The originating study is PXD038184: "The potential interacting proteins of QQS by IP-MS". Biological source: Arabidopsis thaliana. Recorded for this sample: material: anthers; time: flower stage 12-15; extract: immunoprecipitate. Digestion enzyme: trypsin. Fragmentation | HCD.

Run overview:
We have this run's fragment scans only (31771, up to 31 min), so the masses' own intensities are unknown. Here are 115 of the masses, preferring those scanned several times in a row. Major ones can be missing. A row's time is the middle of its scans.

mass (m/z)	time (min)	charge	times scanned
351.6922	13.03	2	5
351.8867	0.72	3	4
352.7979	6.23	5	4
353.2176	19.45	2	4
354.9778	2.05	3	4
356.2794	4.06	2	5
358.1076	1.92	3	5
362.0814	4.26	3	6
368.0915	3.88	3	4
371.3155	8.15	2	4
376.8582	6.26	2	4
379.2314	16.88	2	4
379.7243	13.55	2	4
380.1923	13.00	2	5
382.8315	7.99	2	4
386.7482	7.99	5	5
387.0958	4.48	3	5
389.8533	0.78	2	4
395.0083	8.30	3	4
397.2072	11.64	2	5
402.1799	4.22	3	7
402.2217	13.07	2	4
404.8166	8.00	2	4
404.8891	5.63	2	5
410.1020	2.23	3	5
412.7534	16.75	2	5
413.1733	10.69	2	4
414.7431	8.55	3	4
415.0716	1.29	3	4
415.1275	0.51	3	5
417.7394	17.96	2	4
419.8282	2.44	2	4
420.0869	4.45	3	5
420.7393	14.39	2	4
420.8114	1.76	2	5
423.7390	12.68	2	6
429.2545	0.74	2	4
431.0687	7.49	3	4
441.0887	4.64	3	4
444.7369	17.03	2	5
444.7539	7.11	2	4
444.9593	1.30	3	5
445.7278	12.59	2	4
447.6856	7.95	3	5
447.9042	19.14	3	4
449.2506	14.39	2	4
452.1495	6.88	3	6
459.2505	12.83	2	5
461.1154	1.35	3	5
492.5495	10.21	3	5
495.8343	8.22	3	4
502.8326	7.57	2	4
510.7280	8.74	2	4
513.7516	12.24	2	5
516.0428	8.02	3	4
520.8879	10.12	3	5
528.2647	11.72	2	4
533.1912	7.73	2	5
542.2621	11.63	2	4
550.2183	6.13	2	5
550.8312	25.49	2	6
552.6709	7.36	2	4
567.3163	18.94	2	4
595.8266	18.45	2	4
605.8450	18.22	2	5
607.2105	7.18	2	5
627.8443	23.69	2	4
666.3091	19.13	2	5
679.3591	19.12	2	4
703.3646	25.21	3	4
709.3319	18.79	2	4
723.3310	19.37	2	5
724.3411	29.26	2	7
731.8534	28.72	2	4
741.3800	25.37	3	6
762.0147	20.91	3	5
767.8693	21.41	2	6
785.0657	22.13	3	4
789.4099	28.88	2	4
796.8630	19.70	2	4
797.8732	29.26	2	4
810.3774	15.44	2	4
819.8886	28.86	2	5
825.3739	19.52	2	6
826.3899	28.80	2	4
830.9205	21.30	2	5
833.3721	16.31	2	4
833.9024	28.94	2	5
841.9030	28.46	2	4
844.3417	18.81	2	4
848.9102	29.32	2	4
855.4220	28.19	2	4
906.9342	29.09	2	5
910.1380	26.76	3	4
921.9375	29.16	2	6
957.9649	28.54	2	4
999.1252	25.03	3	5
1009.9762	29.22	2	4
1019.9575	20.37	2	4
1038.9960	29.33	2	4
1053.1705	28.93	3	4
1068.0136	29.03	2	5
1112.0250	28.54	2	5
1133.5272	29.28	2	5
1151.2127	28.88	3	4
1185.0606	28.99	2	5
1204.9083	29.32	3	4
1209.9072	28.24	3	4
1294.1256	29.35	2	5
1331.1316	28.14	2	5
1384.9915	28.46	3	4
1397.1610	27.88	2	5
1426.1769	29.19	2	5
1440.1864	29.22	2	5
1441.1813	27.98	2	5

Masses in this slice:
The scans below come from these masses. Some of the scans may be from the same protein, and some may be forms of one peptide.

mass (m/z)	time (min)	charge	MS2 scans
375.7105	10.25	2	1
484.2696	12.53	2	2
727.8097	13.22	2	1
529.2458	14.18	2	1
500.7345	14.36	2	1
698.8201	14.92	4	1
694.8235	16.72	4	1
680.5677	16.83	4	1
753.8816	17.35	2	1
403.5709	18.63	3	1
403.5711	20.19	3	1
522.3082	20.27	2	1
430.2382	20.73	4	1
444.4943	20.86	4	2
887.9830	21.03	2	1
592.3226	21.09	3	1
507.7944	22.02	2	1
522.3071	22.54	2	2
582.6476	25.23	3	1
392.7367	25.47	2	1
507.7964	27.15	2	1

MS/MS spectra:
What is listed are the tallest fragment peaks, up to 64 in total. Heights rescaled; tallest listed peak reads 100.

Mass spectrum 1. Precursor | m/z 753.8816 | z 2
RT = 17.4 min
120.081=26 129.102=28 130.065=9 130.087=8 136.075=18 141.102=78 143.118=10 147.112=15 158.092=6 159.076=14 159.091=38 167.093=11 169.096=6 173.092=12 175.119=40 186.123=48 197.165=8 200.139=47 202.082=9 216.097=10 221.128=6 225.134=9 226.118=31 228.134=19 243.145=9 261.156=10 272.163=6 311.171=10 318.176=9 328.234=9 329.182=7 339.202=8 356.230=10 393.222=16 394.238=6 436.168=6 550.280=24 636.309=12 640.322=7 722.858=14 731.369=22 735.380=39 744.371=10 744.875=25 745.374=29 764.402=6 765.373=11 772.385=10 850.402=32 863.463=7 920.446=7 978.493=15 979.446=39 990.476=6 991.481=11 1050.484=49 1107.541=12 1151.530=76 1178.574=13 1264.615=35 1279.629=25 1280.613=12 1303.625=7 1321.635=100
Possible sequences:
* [Carbamidomethyl]-KGLTAEDVNEAFR: fairly high, 85%
* other: very low, 15%
Annotated peaks: 120.08 = Imm-F; 158.09 = y1-NH3; 173.09 = internal TA; 175.12 = y1; 186.12 = b1; 225.13 = b2-H2O; 226.12 = b2-NH3; 243.15 = b2; 328.23 = a3; 329.18 = b6++; 339.20 = b3-NH3; 356.23 = b3; 393.22 = y3; 636.31 = y5; 735.38 = y6; 744.88 = prec-H2O++; 745.37 = prec-H2O++ M+1; 772.39 = b7; 850.40 = y7; 979.45 = y8; 1050.48 = y9; 1151.53 = y10; 1264.62 = y11; 1303.63 = y12-H2O; 1321.64 = y12

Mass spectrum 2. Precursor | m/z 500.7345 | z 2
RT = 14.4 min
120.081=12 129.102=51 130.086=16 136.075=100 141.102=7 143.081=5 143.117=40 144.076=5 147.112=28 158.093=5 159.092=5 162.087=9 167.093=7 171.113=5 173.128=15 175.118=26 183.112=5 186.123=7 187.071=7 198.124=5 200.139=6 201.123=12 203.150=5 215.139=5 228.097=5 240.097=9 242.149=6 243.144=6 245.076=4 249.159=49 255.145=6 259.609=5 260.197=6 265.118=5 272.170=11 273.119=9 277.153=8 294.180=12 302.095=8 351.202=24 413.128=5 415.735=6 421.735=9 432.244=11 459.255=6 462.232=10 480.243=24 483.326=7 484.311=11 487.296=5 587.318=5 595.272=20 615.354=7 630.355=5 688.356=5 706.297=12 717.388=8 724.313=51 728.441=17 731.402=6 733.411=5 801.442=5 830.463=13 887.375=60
Possible sequences:
* IYEDEGFK: high, 99%
Annotated peaks: 120.08 = Imm-F; 129.10 = y1-H2O; 130.09 = y1-NH3; 136.08 = Imm-Y; 147.11 = y1; 187.07 = internal EG; 245.08 = internal ED; 249.16 = a2; 277.15 = b2; 294.18 = y2; 302.10 = internal DEG; 351.20 = y3; 462.23 = y4-H2O; 480.24 = y4; 595.27 = y5; 706.30 = y6-H2O; 724.31 = y6; 887.38 = y7

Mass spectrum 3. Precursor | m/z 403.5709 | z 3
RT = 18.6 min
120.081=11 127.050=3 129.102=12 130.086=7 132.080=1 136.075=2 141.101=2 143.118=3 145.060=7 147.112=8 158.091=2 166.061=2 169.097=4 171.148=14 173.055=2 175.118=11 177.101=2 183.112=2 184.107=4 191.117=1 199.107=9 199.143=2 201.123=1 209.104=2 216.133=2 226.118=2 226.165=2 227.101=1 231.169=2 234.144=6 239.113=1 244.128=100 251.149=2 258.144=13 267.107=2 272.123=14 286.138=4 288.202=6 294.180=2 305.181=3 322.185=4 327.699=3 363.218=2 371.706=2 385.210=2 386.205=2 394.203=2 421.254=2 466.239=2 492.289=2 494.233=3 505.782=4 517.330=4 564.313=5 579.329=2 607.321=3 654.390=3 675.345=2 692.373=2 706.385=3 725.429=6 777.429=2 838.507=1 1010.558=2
Possible sequences:
* VVD[Carbamidomethyl]LAHLVASK: fairly high, 90%
Annotated peaks: 129.10 = y1-H2O; 130.09 = y1-NH3; 147.11 = y1; 171.15 = a2; 199.14 = b2; 216.13 = y2-H2O; 234.14 = y2; 258.14 = internal VAS; 305.18 = y3; 322.19 = internal LAH; 327.70 = y6++; 363.22 = y7++; 421.25 = internal AHLV; 494.23 = internal D[Carbamidomethyl]LAH; 505.78 = y9++; 517.33 = y5; 654.39 = y6; 692.37 = b6; 725.43 = y7; 838.51 = y8; 1010.56 = y9

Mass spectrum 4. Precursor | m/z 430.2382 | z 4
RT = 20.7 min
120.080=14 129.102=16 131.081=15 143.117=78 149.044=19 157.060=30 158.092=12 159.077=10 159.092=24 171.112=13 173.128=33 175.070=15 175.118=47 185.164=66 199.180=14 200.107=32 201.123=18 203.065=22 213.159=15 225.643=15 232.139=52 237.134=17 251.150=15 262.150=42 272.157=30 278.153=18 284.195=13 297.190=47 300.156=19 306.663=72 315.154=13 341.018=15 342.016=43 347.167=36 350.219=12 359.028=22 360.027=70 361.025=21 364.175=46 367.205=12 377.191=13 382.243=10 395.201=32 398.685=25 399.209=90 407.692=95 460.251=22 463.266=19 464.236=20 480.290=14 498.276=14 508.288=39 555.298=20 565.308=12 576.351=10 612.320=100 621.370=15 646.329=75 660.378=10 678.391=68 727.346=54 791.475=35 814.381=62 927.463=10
Possible sequences:
* GTVHLIGLLSDGGVHSR: high, 99%
Annotated peaks: 131.08 = a2; 143.12 = internal IG-CO; 158.09 = y1-NH3; 159.08 = b2; 171.11 = internal IG; 173.13 = internal TV-CO; 175.07 = internal SD-CO; 175.12 = y1; 200.11 = y3++; 201.12 = internal TV; 203.07 = internal SD; 237.13 = internal VH; 251.15 = internal HL; 262.15 = y2; 278.15 = y5++; 284.20 = internal LIG; 306.66 = y6++; 350.22 = internal VHL; 364.18 = y7++; 367.21 = a4; 377.19 = b4-H2O; 395.20 = b4; 398.69 = y8-H2O++; 399.21 = y3; 407.69 = y8++; 464.24 = y9++; 480.29 = a5; 498.28 = y4; 508.29 = b5; 555.30 = y5; 612.32 = y6; 621.37 = b6; 678.39 = b7; 727.35 = y7; 791.48 = b8; 814.38 = y8; 927.46 = y9

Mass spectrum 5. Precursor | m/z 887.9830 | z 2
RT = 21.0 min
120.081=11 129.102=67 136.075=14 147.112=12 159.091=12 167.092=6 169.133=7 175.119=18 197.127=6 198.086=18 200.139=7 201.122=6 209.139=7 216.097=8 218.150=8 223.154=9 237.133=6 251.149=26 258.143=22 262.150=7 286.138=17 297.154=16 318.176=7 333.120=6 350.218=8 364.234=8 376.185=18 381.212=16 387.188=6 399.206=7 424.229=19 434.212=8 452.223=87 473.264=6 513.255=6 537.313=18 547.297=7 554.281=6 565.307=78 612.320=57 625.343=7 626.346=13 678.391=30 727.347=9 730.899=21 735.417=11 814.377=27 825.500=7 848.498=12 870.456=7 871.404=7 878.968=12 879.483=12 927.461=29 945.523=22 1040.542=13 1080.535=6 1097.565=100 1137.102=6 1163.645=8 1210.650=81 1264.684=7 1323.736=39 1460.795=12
Relative to scan 4, the neutral mass is about 57.03 Da heavier. Recurring here: that scan's y1, y2, y3, y6, y7, y8 and y9. Moved by the same mass: scan 4's b2 to 216.10, b4 to 452.22, b5 to 565.31, b6 to 678.39, b7 to 735.42.
Possible sequences:
* [Carbamidomethyl]-GTVHLIGLLSDGGVHSR: medium, 70%
* other: very low, 30%
Annotated peaks: 175.12 = y1; 198.09 = b2-H2O; 201.12 = internal TV; 209.14 = internal VH-CO; 216.10 = b2; 223.15 = internal HL-CO; 237.13 = internal VH; 251.15 = internal HL; 262.15 = y2; 297.15 = b3-H2O; 350.22 = internal VHL; 364.23 = internal HLI; 399.21 = y3; 424.23 = a4; 434.21 = b4-H2O; 452.22 = b4; 537.31 = a5; 547.30 = b5-H2O; 565.31 = b5; 612.32 = y6; 678.39 = b6; 727.35 = y7; 730.90 = y14++; 735.42 = b7; 814.38 = y8; 848.50 = b8; 878.97 = prec-H2O++; 927.46 = y9; 1040.54 = y10; 1080.54 = y11-NH3; 1097.57 = y11; 1163.65 = b11; 1210.65 = y12; 1323.74 = y13; 1460.80 = y14

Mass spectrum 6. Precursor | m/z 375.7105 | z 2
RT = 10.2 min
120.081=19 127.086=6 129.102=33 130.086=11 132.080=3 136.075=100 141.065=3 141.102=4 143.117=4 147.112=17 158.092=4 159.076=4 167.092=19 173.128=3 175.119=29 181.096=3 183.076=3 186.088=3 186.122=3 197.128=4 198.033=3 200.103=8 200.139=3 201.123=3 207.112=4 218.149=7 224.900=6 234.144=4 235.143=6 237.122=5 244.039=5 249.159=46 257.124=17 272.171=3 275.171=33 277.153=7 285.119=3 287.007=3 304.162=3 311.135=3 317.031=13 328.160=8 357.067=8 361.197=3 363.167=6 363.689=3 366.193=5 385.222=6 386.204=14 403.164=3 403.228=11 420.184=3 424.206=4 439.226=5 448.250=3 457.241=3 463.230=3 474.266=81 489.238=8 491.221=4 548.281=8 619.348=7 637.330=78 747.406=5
Possible sequences:
* IYAQGAK: high, 99%
Annotated peaks: 129.10 = y1-H2O; 130.09 = y1-NH3; 136.08 = Imm-Y; 147.11 = y1; 158.09 = internal QG-CO; 186.09 = internal QG; 200.10 = internal AQ; 200.14 = y2-H2O; 201.12 = y2-NH3; 218.15 = y2; 249.16 = a2; 257.12 = internal AQG; 275.17 = y3; 277.15 = b2; 328.16 = internal AQGA; 363.17 = internal YAQ; 386.20 = y4-NH3; 403.23 = y4; 420.18 = internal YAQG; 457.24 = y5-NH3; 474.27 = y5; 637.33 = y6

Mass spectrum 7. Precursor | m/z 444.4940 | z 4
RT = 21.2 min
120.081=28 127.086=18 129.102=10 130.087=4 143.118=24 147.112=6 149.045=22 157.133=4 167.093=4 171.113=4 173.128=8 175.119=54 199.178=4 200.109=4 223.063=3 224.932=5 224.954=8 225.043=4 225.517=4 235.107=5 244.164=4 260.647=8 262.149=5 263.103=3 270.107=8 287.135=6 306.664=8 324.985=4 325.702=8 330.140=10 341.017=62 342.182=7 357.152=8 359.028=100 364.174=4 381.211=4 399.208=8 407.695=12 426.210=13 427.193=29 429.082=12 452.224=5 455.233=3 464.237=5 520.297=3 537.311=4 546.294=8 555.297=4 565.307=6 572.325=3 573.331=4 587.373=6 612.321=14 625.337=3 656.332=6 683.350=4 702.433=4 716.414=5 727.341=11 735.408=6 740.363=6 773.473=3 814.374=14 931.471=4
Relative to scan 4, the neutral mass is about 57.02 Da heavier. The peaks in common include that scan's y5, y6, y6++, y7, y7++, y8, y8++ and y9++. Shifted by that mass: scan 4's b4 to 452.22, b5 to 565.31, b7 to 735.41.
Possible sequences:
* [Carbamidomethyl]-GTVHLIGLLSDGGVHSR: low, 55%
* GTVH[Carbamidomethyl]LIGLLSDGGVHSR: very low, 20%
* other: very low, 25%
Annotated peaks for the leading candidate: 175.12 = y1; 200.11 = y3++; 262.15 = y2; 306.66 = y6++; 364.17 = y7++; 399.21 = y3; 407.70 = y8++; 452.22 = b4; 455.23 = y9-H2O++; 464.24 = y9++; 537.31 = a5; 555.30 = y5; 565.31 = b5; 573.33 = b11-H2O++; 612.32 = y6; 727.34 = y7; 735.41 = b7; 814.37 = y8

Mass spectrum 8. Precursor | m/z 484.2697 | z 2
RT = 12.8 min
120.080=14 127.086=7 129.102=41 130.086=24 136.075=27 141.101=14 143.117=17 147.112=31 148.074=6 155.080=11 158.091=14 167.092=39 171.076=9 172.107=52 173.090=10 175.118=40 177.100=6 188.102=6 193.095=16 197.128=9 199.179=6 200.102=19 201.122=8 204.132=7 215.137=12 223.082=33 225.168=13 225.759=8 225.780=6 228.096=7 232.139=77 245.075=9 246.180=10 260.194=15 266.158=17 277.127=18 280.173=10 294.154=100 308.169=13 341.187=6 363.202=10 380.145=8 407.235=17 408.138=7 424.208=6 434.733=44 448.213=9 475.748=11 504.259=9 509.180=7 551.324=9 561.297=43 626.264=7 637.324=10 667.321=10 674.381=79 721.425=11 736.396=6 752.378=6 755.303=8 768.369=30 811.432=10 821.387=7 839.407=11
Possible sequences:
* VH[Carbamidomethyl]ILTDGR: medium, 70%
* other: very low, 30%
Annotated peaks: 158.09 = y1-NH3; 175.12 = y1; 232.14 = y2; 266.16 = a2; 294.15 = b2; 407.24 = b3; 434.73 = y7++; 448.21 = y4; 475.75 = prec-NH3++; 561.30 = y5; 674.38 = y6; 736.40 = b6

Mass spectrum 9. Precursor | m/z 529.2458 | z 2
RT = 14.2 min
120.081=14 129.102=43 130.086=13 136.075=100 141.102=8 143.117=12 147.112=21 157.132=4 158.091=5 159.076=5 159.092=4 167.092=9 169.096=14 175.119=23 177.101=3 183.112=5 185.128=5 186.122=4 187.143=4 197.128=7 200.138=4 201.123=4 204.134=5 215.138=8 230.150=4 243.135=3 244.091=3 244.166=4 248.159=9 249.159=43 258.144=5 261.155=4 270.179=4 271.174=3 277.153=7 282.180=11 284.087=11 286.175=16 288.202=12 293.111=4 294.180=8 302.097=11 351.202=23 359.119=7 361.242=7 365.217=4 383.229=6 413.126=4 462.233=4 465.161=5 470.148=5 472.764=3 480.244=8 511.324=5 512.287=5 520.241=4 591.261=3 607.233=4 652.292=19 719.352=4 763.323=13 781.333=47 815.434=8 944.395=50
Against scan 2, this peptide measures about 57.02 Da heavier. Recurring here: that scan's b2, y1, y2, y3 and y4. Moved by the same mass: scan 2's y5 to 652.29, y6 to 781.33, y7 to 944.40.
Possible sequences:
* IYED[Carbamidomethyl]EGFK: medium, 75%
* other: very low, 25%
Annotated peaks: 120.08 = Imm-F; 129.10 = y1-H2O; 130.09 = y1-NH3; 136.08 = Imm-Y; 147.11 = y1; 249.16 = a2; 277.15 = b2; 284.09 = internal ED[Carbamidomethyl]-H2O; 293.11 = internal YE; 294.18 = y2; 302.10 = internal ED[Carbamidomethyl]; 351.20 = y3; 359.12 = internal D[Carbamidomethyl]EG; 462.23 = y4-H2O; 465.16 = internal YED[Carbamidomethyl]; 480.24 = y4; 520.24 = prec-H2O++; 652.29 = y5; 763.32 = y6-H2O; 781.33 = y6; 944.40 = y7

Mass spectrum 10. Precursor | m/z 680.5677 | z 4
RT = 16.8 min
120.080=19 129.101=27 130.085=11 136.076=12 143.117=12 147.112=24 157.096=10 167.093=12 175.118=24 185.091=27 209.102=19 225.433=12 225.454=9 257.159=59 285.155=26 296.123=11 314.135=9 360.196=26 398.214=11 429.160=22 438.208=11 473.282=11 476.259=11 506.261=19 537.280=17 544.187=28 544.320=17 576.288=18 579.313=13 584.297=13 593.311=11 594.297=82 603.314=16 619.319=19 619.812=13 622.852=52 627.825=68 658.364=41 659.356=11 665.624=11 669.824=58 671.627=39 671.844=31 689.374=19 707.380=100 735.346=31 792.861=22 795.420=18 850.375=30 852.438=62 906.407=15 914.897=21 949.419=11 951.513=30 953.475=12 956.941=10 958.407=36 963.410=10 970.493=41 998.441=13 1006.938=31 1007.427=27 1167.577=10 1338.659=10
Possible sequences:
* AHGTAVGLPSEDDMGNSEVGHNALGAGR: high, 99%
Annotated peaks: 129.10 = internal VG-CO; 157.10 = internal VG; 175.12 = y1; 185.09 = internal PS; 209.10 = b2; 296.12 = internal PSE-H2O; 314.14 = internal PSE; 360.20 = y4; 398.21 = y8++; 429.16 = internal PSED; 438.21 = b5; 473.28 = y5; 476.26 = y10++; 537.28 = b6; 544.19 = internal PSEDD; 544.32 = y6; 576.29 = b7-H2O; 584.30 = y12++; 594.30 = b7; 658.36 = y7; 669.82 = y14++; 671.63 = y20+++; 689.37 = b8-H2O; 707.38 = b8; 735.35 = y15++; 792.86 = y16++; 795.42 = y8; 850.38 = y17++; 852.44 = y9; 914.90 = y18++; 949.42 = y19-H2O++; 951.51 = y10; 958.41 = y19++; 1006.94 = y20++; 1167.58 = y12; 1338.66 = y14

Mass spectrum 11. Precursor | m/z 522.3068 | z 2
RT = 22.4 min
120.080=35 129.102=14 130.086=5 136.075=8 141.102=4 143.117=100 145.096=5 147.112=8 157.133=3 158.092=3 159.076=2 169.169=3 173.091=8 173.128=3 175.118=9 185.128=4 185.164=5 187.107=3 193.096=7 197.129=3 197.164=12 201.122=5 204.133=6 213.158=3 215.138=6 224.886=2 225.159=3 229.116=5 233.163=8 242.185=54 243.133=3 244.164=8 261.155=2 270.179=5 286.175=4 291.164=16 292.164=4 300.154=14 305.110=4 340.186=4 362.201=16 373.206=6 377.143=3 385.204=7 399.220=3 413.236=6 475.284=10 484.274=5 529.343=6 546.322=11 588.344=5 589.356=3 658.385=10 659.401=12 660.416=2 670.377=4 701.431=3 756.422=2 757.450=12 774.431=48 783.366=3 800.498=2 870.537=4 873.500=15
Possible sequences:
* [Carbamidomethyl]-LVDLALASGK: medium, 80%
* other: very low, 20%
Annotated peaks: 129.10 = y1-H2O; 130.09 = y1-NH3; 143.12 = a1; 147.11 = y1; 157.13 = internal LA-CO; 159.08 = internal AS; 185.13 = internal LA; 187.11 = y2-NH3; 201.12 = internal DL-CO; 204.13 = y2; 229.12 = internal DL; 242.19 = a2; 270.18 = b2; 291.16 = y3; 300.15 = internal DLA; 362.20 = y4; 385.20 = b3; 399.22 = internal VDLA; 413.24 = internal DLAL; 475.28 = y5; 546.32 = y6; 659.40 = y7; 756.42 = y8-H2O; 774.43 = y8; 873.50 = y9

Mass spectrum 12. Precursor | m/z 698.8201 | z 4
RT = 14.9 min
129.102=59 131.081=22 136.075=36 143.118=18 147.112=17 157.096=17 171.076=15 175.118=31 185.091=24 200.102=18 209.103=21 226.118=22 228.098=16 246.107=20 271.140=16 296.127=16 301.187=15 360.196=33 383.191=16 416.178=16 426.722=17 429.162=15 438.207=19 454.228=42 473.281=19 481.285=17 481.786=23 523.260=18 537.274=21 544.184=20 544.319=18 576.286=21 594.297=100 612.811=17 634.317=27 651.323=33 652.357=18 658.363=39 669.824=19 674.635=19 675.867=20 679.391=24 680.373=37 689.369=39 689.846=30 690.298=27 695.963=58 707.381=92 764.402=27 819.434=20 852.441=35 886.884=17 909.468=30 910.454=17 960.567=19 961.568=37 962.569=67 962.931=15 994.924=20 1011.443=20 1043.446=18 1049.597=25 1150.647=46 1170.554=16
Possible sequences:
* AHGTAVGLPSEDDM[Oxidation]GNSEVGH[Carbamidomethyl]NALGAGR: low, 45%
* AHGTAVGLPSEDDM[Oxidation]GNSE[Carbamidomethyl]VGHNALGAGR: very low, 15%
* AHGTAVGLPSED[Carbamidomethyl]DM[Oxidation]GNSEVGHNALGAGR: very low, 10%
* AHGTAVGLPSEDD[Carbamidomethyl]M[Oxidation]GNSEVGHNALGAGR: very low, 10%
* other: very low, 20%
Annotated peaks for the leading candidate: 129.10 = internal VG-CO; 157.10 = internal VG; 175.12 = y1; 185.09 = internal PS; 209.10 = b2; 360.20 = y4; 426.72 = y8++; 429.16 = internal PSED; 438.21 = b5; 473.28 = y5; 537.27 = b6; 544.18 = internal PSEDD; 544.32 = y6; 576.29 = b7-H2O; 594.30 = b7; 612.81 = y12++; 658.36 = y7; 669.82 = y13++; 679.39 = a8; 689.37 = b8-H2O; 690.30 = b14-H2O++; 695.96 = y20+++; 707.38 = b8; 852.44 = y8; 886.88 = y17++; 909.47 = y9; 994.92 = y19++; 1011.44 = y20-CH4SO++; 1043.45 = y20++

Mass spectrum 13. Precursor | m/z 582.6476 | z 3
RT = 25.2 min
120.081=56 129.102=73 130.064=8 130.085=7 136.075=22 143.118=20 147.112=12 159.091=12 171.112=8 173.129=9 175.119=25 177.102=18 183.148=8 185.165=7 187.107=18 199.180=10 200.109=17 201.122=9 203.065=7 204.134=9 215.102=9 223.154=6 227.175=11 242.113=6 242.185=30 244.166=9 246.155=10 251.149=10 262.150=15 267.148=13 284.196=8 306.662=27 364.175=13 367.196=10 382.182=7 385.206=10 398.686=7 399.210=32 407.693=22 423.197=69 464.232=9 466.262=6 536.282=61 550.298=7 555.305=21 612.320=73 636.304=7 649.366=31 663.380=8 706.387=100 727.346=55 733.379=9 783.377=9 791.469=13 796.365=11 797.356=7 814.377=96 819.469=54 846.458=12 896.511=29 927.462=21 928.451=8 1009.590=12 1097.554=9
Relative to scan 4, the neutral mass is about 28.00 Da heavier. Recurring here: that scan's y6, y6++, y7, y7++, y8, y8++, y9 and y9++. Shifted by that mass: scan 4's b4 to 423.20, b5 to 536.28, b6 to 649.37, b7 to 706.39, b8 to 819.47.
Possible sequences:
* [Formyl]-GTVHLIGLLSDGGVHSR: fairly high, 85%
* other: very low, 15%
Annotated peaks: 143.12 = internal IG-CO; 171.11 = internal IG; 173.13 = internal TV-CO; 175.12 = y1; 199.18 = internal LI-CO; 200.11 = y3++; 201.12 = internal TV; 203.07 = internal SD; 223.15 = internal HL-CO; 227.18 = internal LI; 251.15 = internal HL; 262.15 = y2; 284.20 = internal LIG; 306.66 = y6++; 364.18 = y7++; 382.18 = y3-NH3; 398.69 = y8-H2O++; 399.21 = y3; 407.69 = y8++; 423.20 = b4; 464.23 = y9++; 536.28 = b5; 612.32 = y6; 649.37 = b6; 706.39 = b7; 727.35 = y7; 796.37 = y8-H2O; 797.36 = y8-NH3; 814.38 = y8; 819.47 = b8; 927.46 = y9

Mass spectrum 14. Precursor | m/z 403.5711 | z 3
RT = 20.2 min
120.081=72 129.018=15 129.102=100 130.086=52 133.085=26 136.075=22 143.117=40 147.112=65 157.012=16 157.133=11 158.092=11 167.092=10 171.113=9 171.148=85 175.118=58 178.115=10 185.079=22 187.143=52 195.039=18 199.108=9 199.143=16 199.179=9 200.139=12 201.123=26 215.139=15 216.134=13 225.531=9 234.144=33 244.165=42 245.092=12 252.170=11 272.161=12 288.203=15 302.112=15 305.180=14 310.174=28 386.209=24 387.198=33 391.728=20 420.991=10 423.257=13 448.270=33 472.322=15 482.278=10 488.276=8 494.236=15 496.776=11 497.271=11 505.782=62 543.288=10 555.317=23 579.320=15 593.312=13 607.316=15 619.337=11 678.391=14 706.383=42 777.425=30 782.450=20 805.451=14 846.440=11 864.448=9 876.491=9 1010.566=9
The same precursor as scan 3, but 2 min later. A modification may sit on another residue here, which would move the fragments between the two sites. The peaks in common include that scan's b2, y1, y2, y3, y9 and y9++.
Possible sequences:
* VVDLAH[Carbamidomethyl]LVASK: medium, 70%
* other: very low, 30%
Annotated peaks: 129.10 = y1-H2O; 130.09 = y1-NH3; 147.11 = y1; 171.15 = a2; 199.14 = b2; 216.13 = y2-H2O; 234.14 = y2; 305.18 = y3; 391.73 = y7++; 448.27 = y8++; 494.24 = internal DLAH[Carbamidomethyl]; 496.78 = y9-H2O++; 497.27 = y9-NH3++; 505.78 = y9++; 555.32 = y10++; 782.45 = y7; 805.45 = b7; 1010.57 = y9

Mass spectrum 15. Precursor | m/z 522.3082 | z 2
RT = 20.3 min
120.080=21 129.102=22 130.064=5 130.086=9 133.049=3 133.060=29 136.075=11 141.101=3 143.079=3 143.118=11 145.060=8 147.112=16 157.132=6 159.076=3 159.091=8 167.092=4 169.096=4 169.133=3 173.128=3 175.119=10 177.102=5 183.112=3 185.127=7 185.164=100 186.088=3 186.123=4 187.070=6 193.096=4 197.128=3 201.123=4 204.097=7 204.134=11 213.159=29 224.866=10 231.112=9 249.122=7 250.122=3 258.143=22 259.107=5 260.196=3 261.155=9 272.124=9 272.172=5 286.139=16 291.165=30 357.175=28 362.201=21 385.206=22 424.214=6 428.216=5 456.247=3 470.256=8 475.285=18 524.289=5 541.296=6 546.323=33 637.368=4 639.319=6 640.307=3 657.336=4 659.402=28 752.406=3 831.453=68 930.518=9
Possible sequences:
* LVD[Carbamidomethyl]LALASGK: fairly high, 90%
Annotated peaks: 129.10 = y1-H2O; 130.09 = y1-NH3; 145.06 = internal SG; 147.11 = y1; 157.13 = internal LA-CO; 159.08 = internal AS; 185.13 = internal LA; 185.16 = a2; 186.12 = y2-H2O; 204.13 = y2; 213.16 = b2; 258.14 = internal D[Carbamidomethyl]L-CO; 272.12 = internal VD[Carbamidomethyl]; 286.14 = internal D[Carbamidomethyl]L; 291.17 = y3; 357.18 = internal D[Carbamidomethyl]LA; 362.20 = y4; 385.21 = b3; 470.26 = internal D[Carbamidomethyl]LAL; 475.29 = y5; 546.32 = y6; 659.40 = y7; 831.45 = y8; 930.52 = y9

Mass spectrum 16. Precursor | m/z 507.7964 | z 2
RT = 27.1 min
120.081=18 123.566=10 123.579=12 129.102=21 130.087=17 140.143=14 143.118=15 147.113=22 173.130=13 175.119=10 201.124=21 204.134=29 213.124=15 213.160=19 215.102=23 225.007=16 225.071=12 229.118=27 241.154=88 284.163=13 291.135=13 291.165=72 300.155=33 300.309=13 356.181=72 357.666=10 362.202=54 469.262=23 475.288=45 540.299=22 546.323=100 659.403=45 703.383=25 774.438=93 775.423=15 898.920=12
Relative to scan 15, this peptide measures about 29.02 Da lighter. Shared peaks include scan 15's y1, y2, y3, y4, y5, y6 and y7. Shifted by that mass: scan 15's b3 to 356.18.
Possible sequences:
* [Formyl]-LVDLALASGK: fairly high, 90%
Annotated peaks: 129.10 = y1-H2O; 130.09 = y1-NH3; 147.11 = y1; 201.12 = internal DL-CO; 204.13 = y2; 213.16 = a2; 215.10 = internal VD; 229.12 = internal DL; 241.15 = b2; 291.17 = y3; 300.16 = internal DLA; 356.18 = b3; 362.20 = y4; 469.26 = b4; 475.29 = y5; 540.30 = b5; 546.32 = y6; 659.40 = y7; 774.44 = y8

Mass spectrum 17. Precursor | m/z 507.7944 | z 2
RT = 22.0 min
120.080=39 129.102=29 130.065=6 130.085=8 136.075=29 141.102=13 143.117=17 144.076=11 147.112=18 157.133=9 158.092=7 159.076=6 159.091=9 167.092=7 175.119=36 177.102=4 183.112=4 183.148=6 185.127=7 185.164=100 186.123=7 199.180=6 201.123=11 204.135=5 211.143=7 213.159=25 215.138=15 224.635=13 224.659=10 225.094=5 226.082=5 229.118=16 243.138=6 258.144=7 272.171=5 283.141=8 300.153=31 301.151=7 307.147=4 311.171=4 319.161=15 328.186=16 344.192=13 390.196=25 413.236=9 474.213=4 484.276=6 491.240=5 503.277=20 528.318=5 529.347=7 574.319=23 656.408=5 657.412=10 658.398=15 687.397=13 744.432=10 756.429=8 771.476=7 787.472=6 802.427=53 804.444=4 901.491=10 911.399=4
Relative to scan 15, this peptide measures about 29.03 Da lighter. The peaks in common include scan 15's b2, y1 and y2. Moved by the same mass: that scan's y8 to 802.43, y9 to 901.49.
Possible sequences:
* LVDLALAS[Formyl]GK: fairly high, 90%
Annotated peaks: 129.10 = y1-H2O; 130.09 = y1-NH3; 147.11 = y1; 157.13 = internal LA-CO; 185.13 = internal LA; 185.16 = a2; 186.12 = y2-H2O; 201.12 = internal DL-CO; 204.14 = y2; 213.16 = b2; 229.12 = internal DL; 243.14 = y5-H2O++; 300.15 = internal DLA; 301.15 = y3-H2O; 319.16 = y3; 328.19 = b3; 390.20 = y4; 413.24 = internal DLAL; 503.28 = y5; 574.32 = y6; 687.40 = y7; 802.43 = y8; 901.49 = y9

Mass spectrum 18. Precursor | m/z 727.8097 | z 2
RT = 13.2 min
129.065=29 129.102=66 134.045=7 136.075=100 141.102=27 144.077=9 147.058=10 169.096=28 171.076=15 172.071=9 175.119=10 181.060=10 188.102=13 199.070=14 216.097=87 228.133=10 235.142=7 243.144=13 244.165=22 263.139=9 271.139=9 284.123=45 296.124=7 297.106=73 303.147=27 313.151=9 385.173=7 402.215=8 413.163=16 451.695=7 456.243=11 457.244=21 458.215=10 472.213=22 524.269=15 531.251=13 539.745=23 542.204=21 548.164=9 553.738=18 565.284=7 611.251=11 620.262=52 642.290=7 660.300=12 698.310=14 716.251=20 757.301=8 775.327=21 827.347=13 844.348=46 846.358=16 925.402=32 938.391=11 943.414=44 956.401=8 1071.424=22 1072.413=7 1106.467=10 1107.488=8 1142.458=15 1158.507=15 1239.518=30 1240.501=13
Possible sequences:
* TNPADEEC[Propionamide]KVYD: fairly high, 90%
Annotated peaks: 134.05 = y1; 136.08 = Imm-Y; 141.10 = internal PA-CO; 169.10 = internal PA; 188.10 = a2; 199.07 = b2-NH3; 216.10 = b2; 235.14 = internal VY-CO; 263.14 = internal VY; 284.12 = internal PAD; 296.12 = b3-NH3; 297.11 = y2; 303.15 = internal C[Propionamide]K; 313.15 = b3; 402.22 = internal C[Propionamide]KV; 413.16 = internal PADE; 524.27 = y4; 542.20 = internal PADEE; 548.16 = internal DEEC[Propionamide]; 611.25 = y10-H2O++; 620.26 = y10++; 698.31 = y5; 716.25 = internal PADEEC[Propionamide]; 757.30 = b7; 827.35 = y6; 938.39 = y7-H2O; 956.40 = y7; 1071.42 = y8; 1142.46 = y9; 1158.51 = b10; 1239.52 = y10

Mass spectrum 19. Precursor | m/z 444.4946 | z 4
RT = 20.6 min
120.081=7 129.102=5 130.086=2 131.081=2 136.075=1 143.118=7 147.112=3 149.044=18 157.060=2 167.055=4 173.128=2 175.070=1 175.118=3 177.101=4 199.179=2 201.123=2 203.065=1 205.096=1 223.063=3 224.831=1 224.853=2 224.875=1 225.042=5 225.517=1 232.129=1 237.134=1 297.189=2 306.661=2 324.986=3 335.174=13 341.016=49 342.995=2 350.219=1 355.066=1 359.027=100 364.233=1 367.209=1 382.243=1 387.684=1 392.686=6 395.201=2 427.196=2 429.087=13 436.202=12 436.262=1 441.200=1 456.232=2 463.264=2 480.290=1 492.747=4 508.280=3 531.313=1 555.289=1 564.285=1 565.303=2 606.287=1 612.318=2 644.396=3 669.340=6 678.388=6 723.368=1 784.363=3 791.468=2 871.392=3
Compared with scan 4, the neutral mass is about 57.03 Da heavier. Recurring here: scan 4's b4, b5, b7, b8 and y1. Shifted by that mass, divided by the ion's charge: scan 4's y3 to 456.23, y4 to 555.29, y5 to 612.32, y5++ to 306.66, y6 to 669.34.
Possible sequences:
* GTVHLIGLLSDGGVH[Carbamidomethyl]SR: medium, 75%
* other: very low, 25%
Annotated peaks: 131.08 = a2; 175.12 = y1; 306.66 = y5++; 335.17 = y6++; 350.22 = internal VHL; 364.23 = internal HLI; 367.21 = a4; 392.69 = y7++; 395.20 = b4; 427.20 = y8-H2O++; 436.20 = y8++; 456.23 = y3; 480.29 = a5; 492.75 = y9++; 508.28 = b5; 555.29 = y4; 612.32 = y5; 669.34 = y6; 678.39 = b7; 784.36 = y7; 791.47 = b8; 871.39 = y8

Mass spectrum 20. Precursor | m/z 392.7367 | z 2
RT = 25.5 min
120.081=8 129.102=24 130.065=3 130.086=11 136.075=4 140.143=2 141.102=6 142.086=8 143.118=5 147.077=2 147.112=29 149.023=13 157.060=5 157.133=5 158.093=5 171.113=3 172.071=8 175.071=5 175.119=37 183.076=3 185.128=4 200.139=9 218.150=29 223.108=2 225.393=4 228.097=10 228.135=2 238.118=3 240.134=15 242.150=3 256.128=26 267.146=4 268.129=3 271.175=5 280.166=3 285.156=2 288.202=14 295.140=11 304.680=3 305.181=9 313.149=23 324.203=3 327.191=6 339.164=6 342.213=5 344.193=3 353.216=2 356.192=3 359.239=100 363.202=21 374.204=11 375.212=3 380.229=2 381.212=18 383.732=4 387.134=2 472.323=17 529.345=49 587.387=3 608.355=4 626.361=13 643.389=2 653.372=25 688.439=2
Possible sequences:
* [Formyl]-LNGIALR: fairly high, 90%
Annotated peaks: 142.09 = b1; 143.12 = internal GI-CO; 157.13 = internal IA-CO; 158.09 = y1-NH3; 171.11 = internal GI; 172.07 = internal NG; 175.12 = y1; 185.13 = internal IA; 228.14 = a2; 238.12 = b2-H2O; 242.15 = internal GIA; 256.13 = b2; 271.18 = y2-NH3; 285.16 = a3; 288.20 = y2; 295.14 = b3-H2O; 313.15 = b3; 342.21 = y3-NH3; 356.19 = internal NGIA; 359.24 = y3; 383.73 = prec-H2O++; 472.32 = y4; 529.35 = y5; 626.36 = y6-NH3; 643.39 = y6

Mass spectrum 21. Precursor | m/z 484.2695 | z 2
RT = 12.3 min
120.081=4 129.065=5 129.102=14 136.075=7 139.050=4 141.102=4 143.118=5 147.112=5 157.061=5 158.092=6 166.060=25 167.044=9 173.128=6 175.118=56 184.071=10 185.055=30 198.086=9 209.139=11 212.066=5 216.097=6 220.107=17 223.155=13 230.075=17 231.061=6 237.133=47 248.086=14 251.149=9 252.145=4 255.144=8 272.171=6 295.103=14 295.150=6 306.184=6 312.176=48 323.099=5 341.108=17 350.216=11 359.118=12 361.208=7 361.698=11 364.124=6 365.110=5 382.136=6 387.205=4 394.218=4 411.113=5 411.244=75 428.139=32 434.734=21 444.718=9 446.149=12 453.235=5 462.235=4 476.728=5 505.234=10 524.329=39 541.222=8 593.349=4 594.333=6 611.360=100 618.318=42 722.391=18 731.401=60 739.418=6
Possible sequences:
* VHILTD[Carbamidomethyl]GR: medium, 70%
* other: very low, 30%
Annotated peaks: 158.09 = y1-NH3; 175.12 = y1; 209.14 = a2; 237.13 = b2; 350.22 = b3; 434.73 = y7++; 505.23 = y4; 618.32 = y5; 731.40 = y6

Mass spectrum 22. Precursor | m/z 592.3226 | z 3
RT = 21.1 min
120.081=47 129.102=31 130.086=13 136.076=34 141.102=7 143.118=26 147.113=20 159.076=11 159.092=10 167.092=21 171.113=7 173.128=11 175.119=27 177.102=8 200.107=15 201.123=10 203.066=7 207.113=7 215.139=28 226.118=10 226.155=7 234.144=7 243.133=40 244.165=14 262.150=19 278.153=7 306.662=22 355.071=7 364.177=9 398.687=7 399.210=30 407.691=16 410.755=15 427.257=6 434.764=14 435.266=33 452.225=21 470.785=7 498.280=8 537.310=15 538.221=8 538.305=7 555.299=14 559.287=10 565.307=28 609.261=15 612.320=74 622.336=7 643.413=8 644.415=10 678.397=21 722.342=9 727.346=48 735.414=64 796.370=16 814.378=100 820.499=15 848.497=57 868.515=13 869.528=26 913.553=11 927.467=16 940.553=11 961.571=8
Possible sequences:
* GTVH[Carbamidomethyl]LIGLLSDGGVHSR: low, 45%
* [Carbamidomethyl]-GTVHLIGLLSDGGVHSR: very low, 25%
* other: very low, 30%
Annotated peaks for the leading candidate: 143.12 = internal IG-CO; 159.08 = b2; 171.11 = internal IG; 173.13 = internal TV-CO; 175.12 = y1; 200.11 = y3++; 201.12 = internal TV; 203.07 = internal SD; 262.15 = y2; 278.15 = y5++; 306.66 = y6++; 364.18 = y7++; 398.69 = y8-H2O++; 399.21 = y3; 407.69 = y8++; 452.23 = b4; 498.28 = y4; 537.31 = a5; 555.30 = y5; 565.31 = b5; 612.32 = y6; 678.40 = b6; 727.35 = y7; 735.41 = b7; 796.37 = y8-H2O; 814.38 = y8; 820.50 = a8; 848.50 = b8; 927.47 = y9

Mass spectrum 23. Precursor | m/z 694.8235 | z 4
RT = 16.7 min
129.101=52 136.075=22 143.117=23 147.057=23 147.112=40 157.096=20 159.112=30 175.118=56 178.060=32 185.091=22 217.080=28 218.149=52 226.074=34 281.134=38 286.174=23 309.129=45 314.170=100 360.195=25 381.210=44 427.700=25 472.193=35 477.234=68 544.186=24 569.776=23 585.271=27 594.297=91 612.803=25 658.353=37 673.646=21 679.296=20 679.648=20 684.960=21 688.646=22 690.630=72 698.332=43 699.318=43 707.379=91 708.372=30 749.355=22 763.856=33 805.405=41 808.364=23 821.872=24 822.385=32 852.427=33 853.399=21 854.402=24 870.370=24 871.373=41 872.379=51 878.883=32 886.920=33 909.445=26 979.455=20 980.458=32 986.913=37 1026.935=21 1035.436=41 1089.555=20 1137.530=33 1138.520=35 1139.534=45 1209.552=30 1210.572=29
Possible sequences:
* AHGTAVGLPSEDDMGNSEVGH[Carbamidomethyl]NALGAGR: very low, 35%
* AHGTAVGLPSEDDMGNSE[Carbamidomethyl]VGHNALGAGR: very low, 5%
* other: low, 60%
Annotated peaks for the leading candidate: 175.12 = y1; 360.20 = y4; 544.19 = internal PSEDD; 594.30 = b7; 612.80 = y12++; 658.35 = y7; 690.63 = y20+++; 698.33 = y14++; 707.38 = b8; 763.86 = y15++; 852.43 = y8; 870.37 = y17-NH3++; 878.88 = y17++; 909.45 = y9; 986.91 = y19++; 1026.94 = y20-NH3++; 1035.44 = y20++

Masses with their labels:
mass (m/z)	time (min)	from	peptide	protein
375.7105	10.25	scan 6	IYAQGAK	PGM2
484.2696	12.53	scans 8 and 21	VH[Carbamidomethyl]ILTDGR (uncertain)	PGM2 (or a close relative), if the peptide is right
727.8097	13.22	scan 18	TNPADEEC[Propionamide]KVYD	GAPB
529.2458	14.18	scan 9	IYED[Carbamidomethyl]EGFK (uncertain)	PGM2, if the peptide is right
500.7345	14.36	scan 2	IYEDEGFK	PGM2
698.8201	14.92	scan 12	AHGTAVGLPSEDDM[Oxidation]GNSEVGH[Carbamidomethyl]NALGAGR (site uncertain)	PGM2 (or a close relative)
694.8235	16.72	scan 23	AHGTAVGLPSEDDMGNSEVGH[Carbamidomethyl]NALGAGR (only a guess)	PGM2 (or a close relative), if the peptide is right
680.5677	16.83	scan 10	AHGTAVGLPSEDDMGNSEVGHNALGAGR	PGM2 (or a close relative)
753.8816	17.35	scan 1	[Carbamidomethyl]-KGLTAEDVNEAFR	GAPB
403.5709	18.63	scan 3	VVD[Carbamidomethyl]LAHLVASK	GAPB
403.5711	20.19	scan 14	VVDLAH[Carbamidomethyl]LVASK (uncertain)	GAPB, if the peptide is right
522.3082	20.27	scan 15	LVD[Carbamidomethyl]LALASGK	PGM2
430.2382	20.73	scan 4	GTVHLIGLLSDGGVHSR	PGM2
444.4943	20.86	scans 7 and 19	GTVHLIGLLSDGGVH[Carbamidomethyl]SR (uncertain)	PGM2, if the peptide is right
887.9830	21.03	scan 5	[Carbamidomethyl]-GTVHLIGLLSDGGVHSR (uncertain)	PGM2, if the peptide is right
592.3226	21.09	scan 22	GTVH[Carbamidomethyl]LIGLLSDGGVHSR (only a guess)	PGM2, if the peptide is right
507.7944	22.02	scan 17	LVDLALAS[Formyl]GK	PGM2
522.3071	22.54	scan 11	[Carbamidomethyl]-LVDLALASGK (uncertain)	PGM2, if the peptide is right
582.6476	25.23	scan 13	[Formyl]-GTVHLIGLLSDGGVHSR	PGM2
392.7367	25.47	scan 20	[Formyl]-LNGIALR	GAPB (or a close relative)
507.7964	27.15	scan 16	[Formyl]-LVDLALASGK	PGM2

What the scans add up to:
- Scans 1, 3, 18 and 20: 4 peptides of Glyceraldehyde-3-phosphate dehydrogenase GAPB, chloroplastic (GAPB, P25857). These scans cover residues 310-316, 334-346, 407-417 and 436-447 of its 447 residues. 1 of the peptides could also come from a close relative. Scan 14 may belong here too.
- Scans 2, 4, 6, 10, 12, 13, 15, 16 and 17: 5 peptides of Probable 2,3-bisphosphoglycerate-independent phosphoglycerate mutase 2 (PGM2, Q9M9K1). These scans cover residues 66-118 and 127-143 of its 560 residues. 1 of the peptides could also come from a close relative. Scans 5, 7, 8, 9, 11, 19, 21, 22 and 23 may belong here too.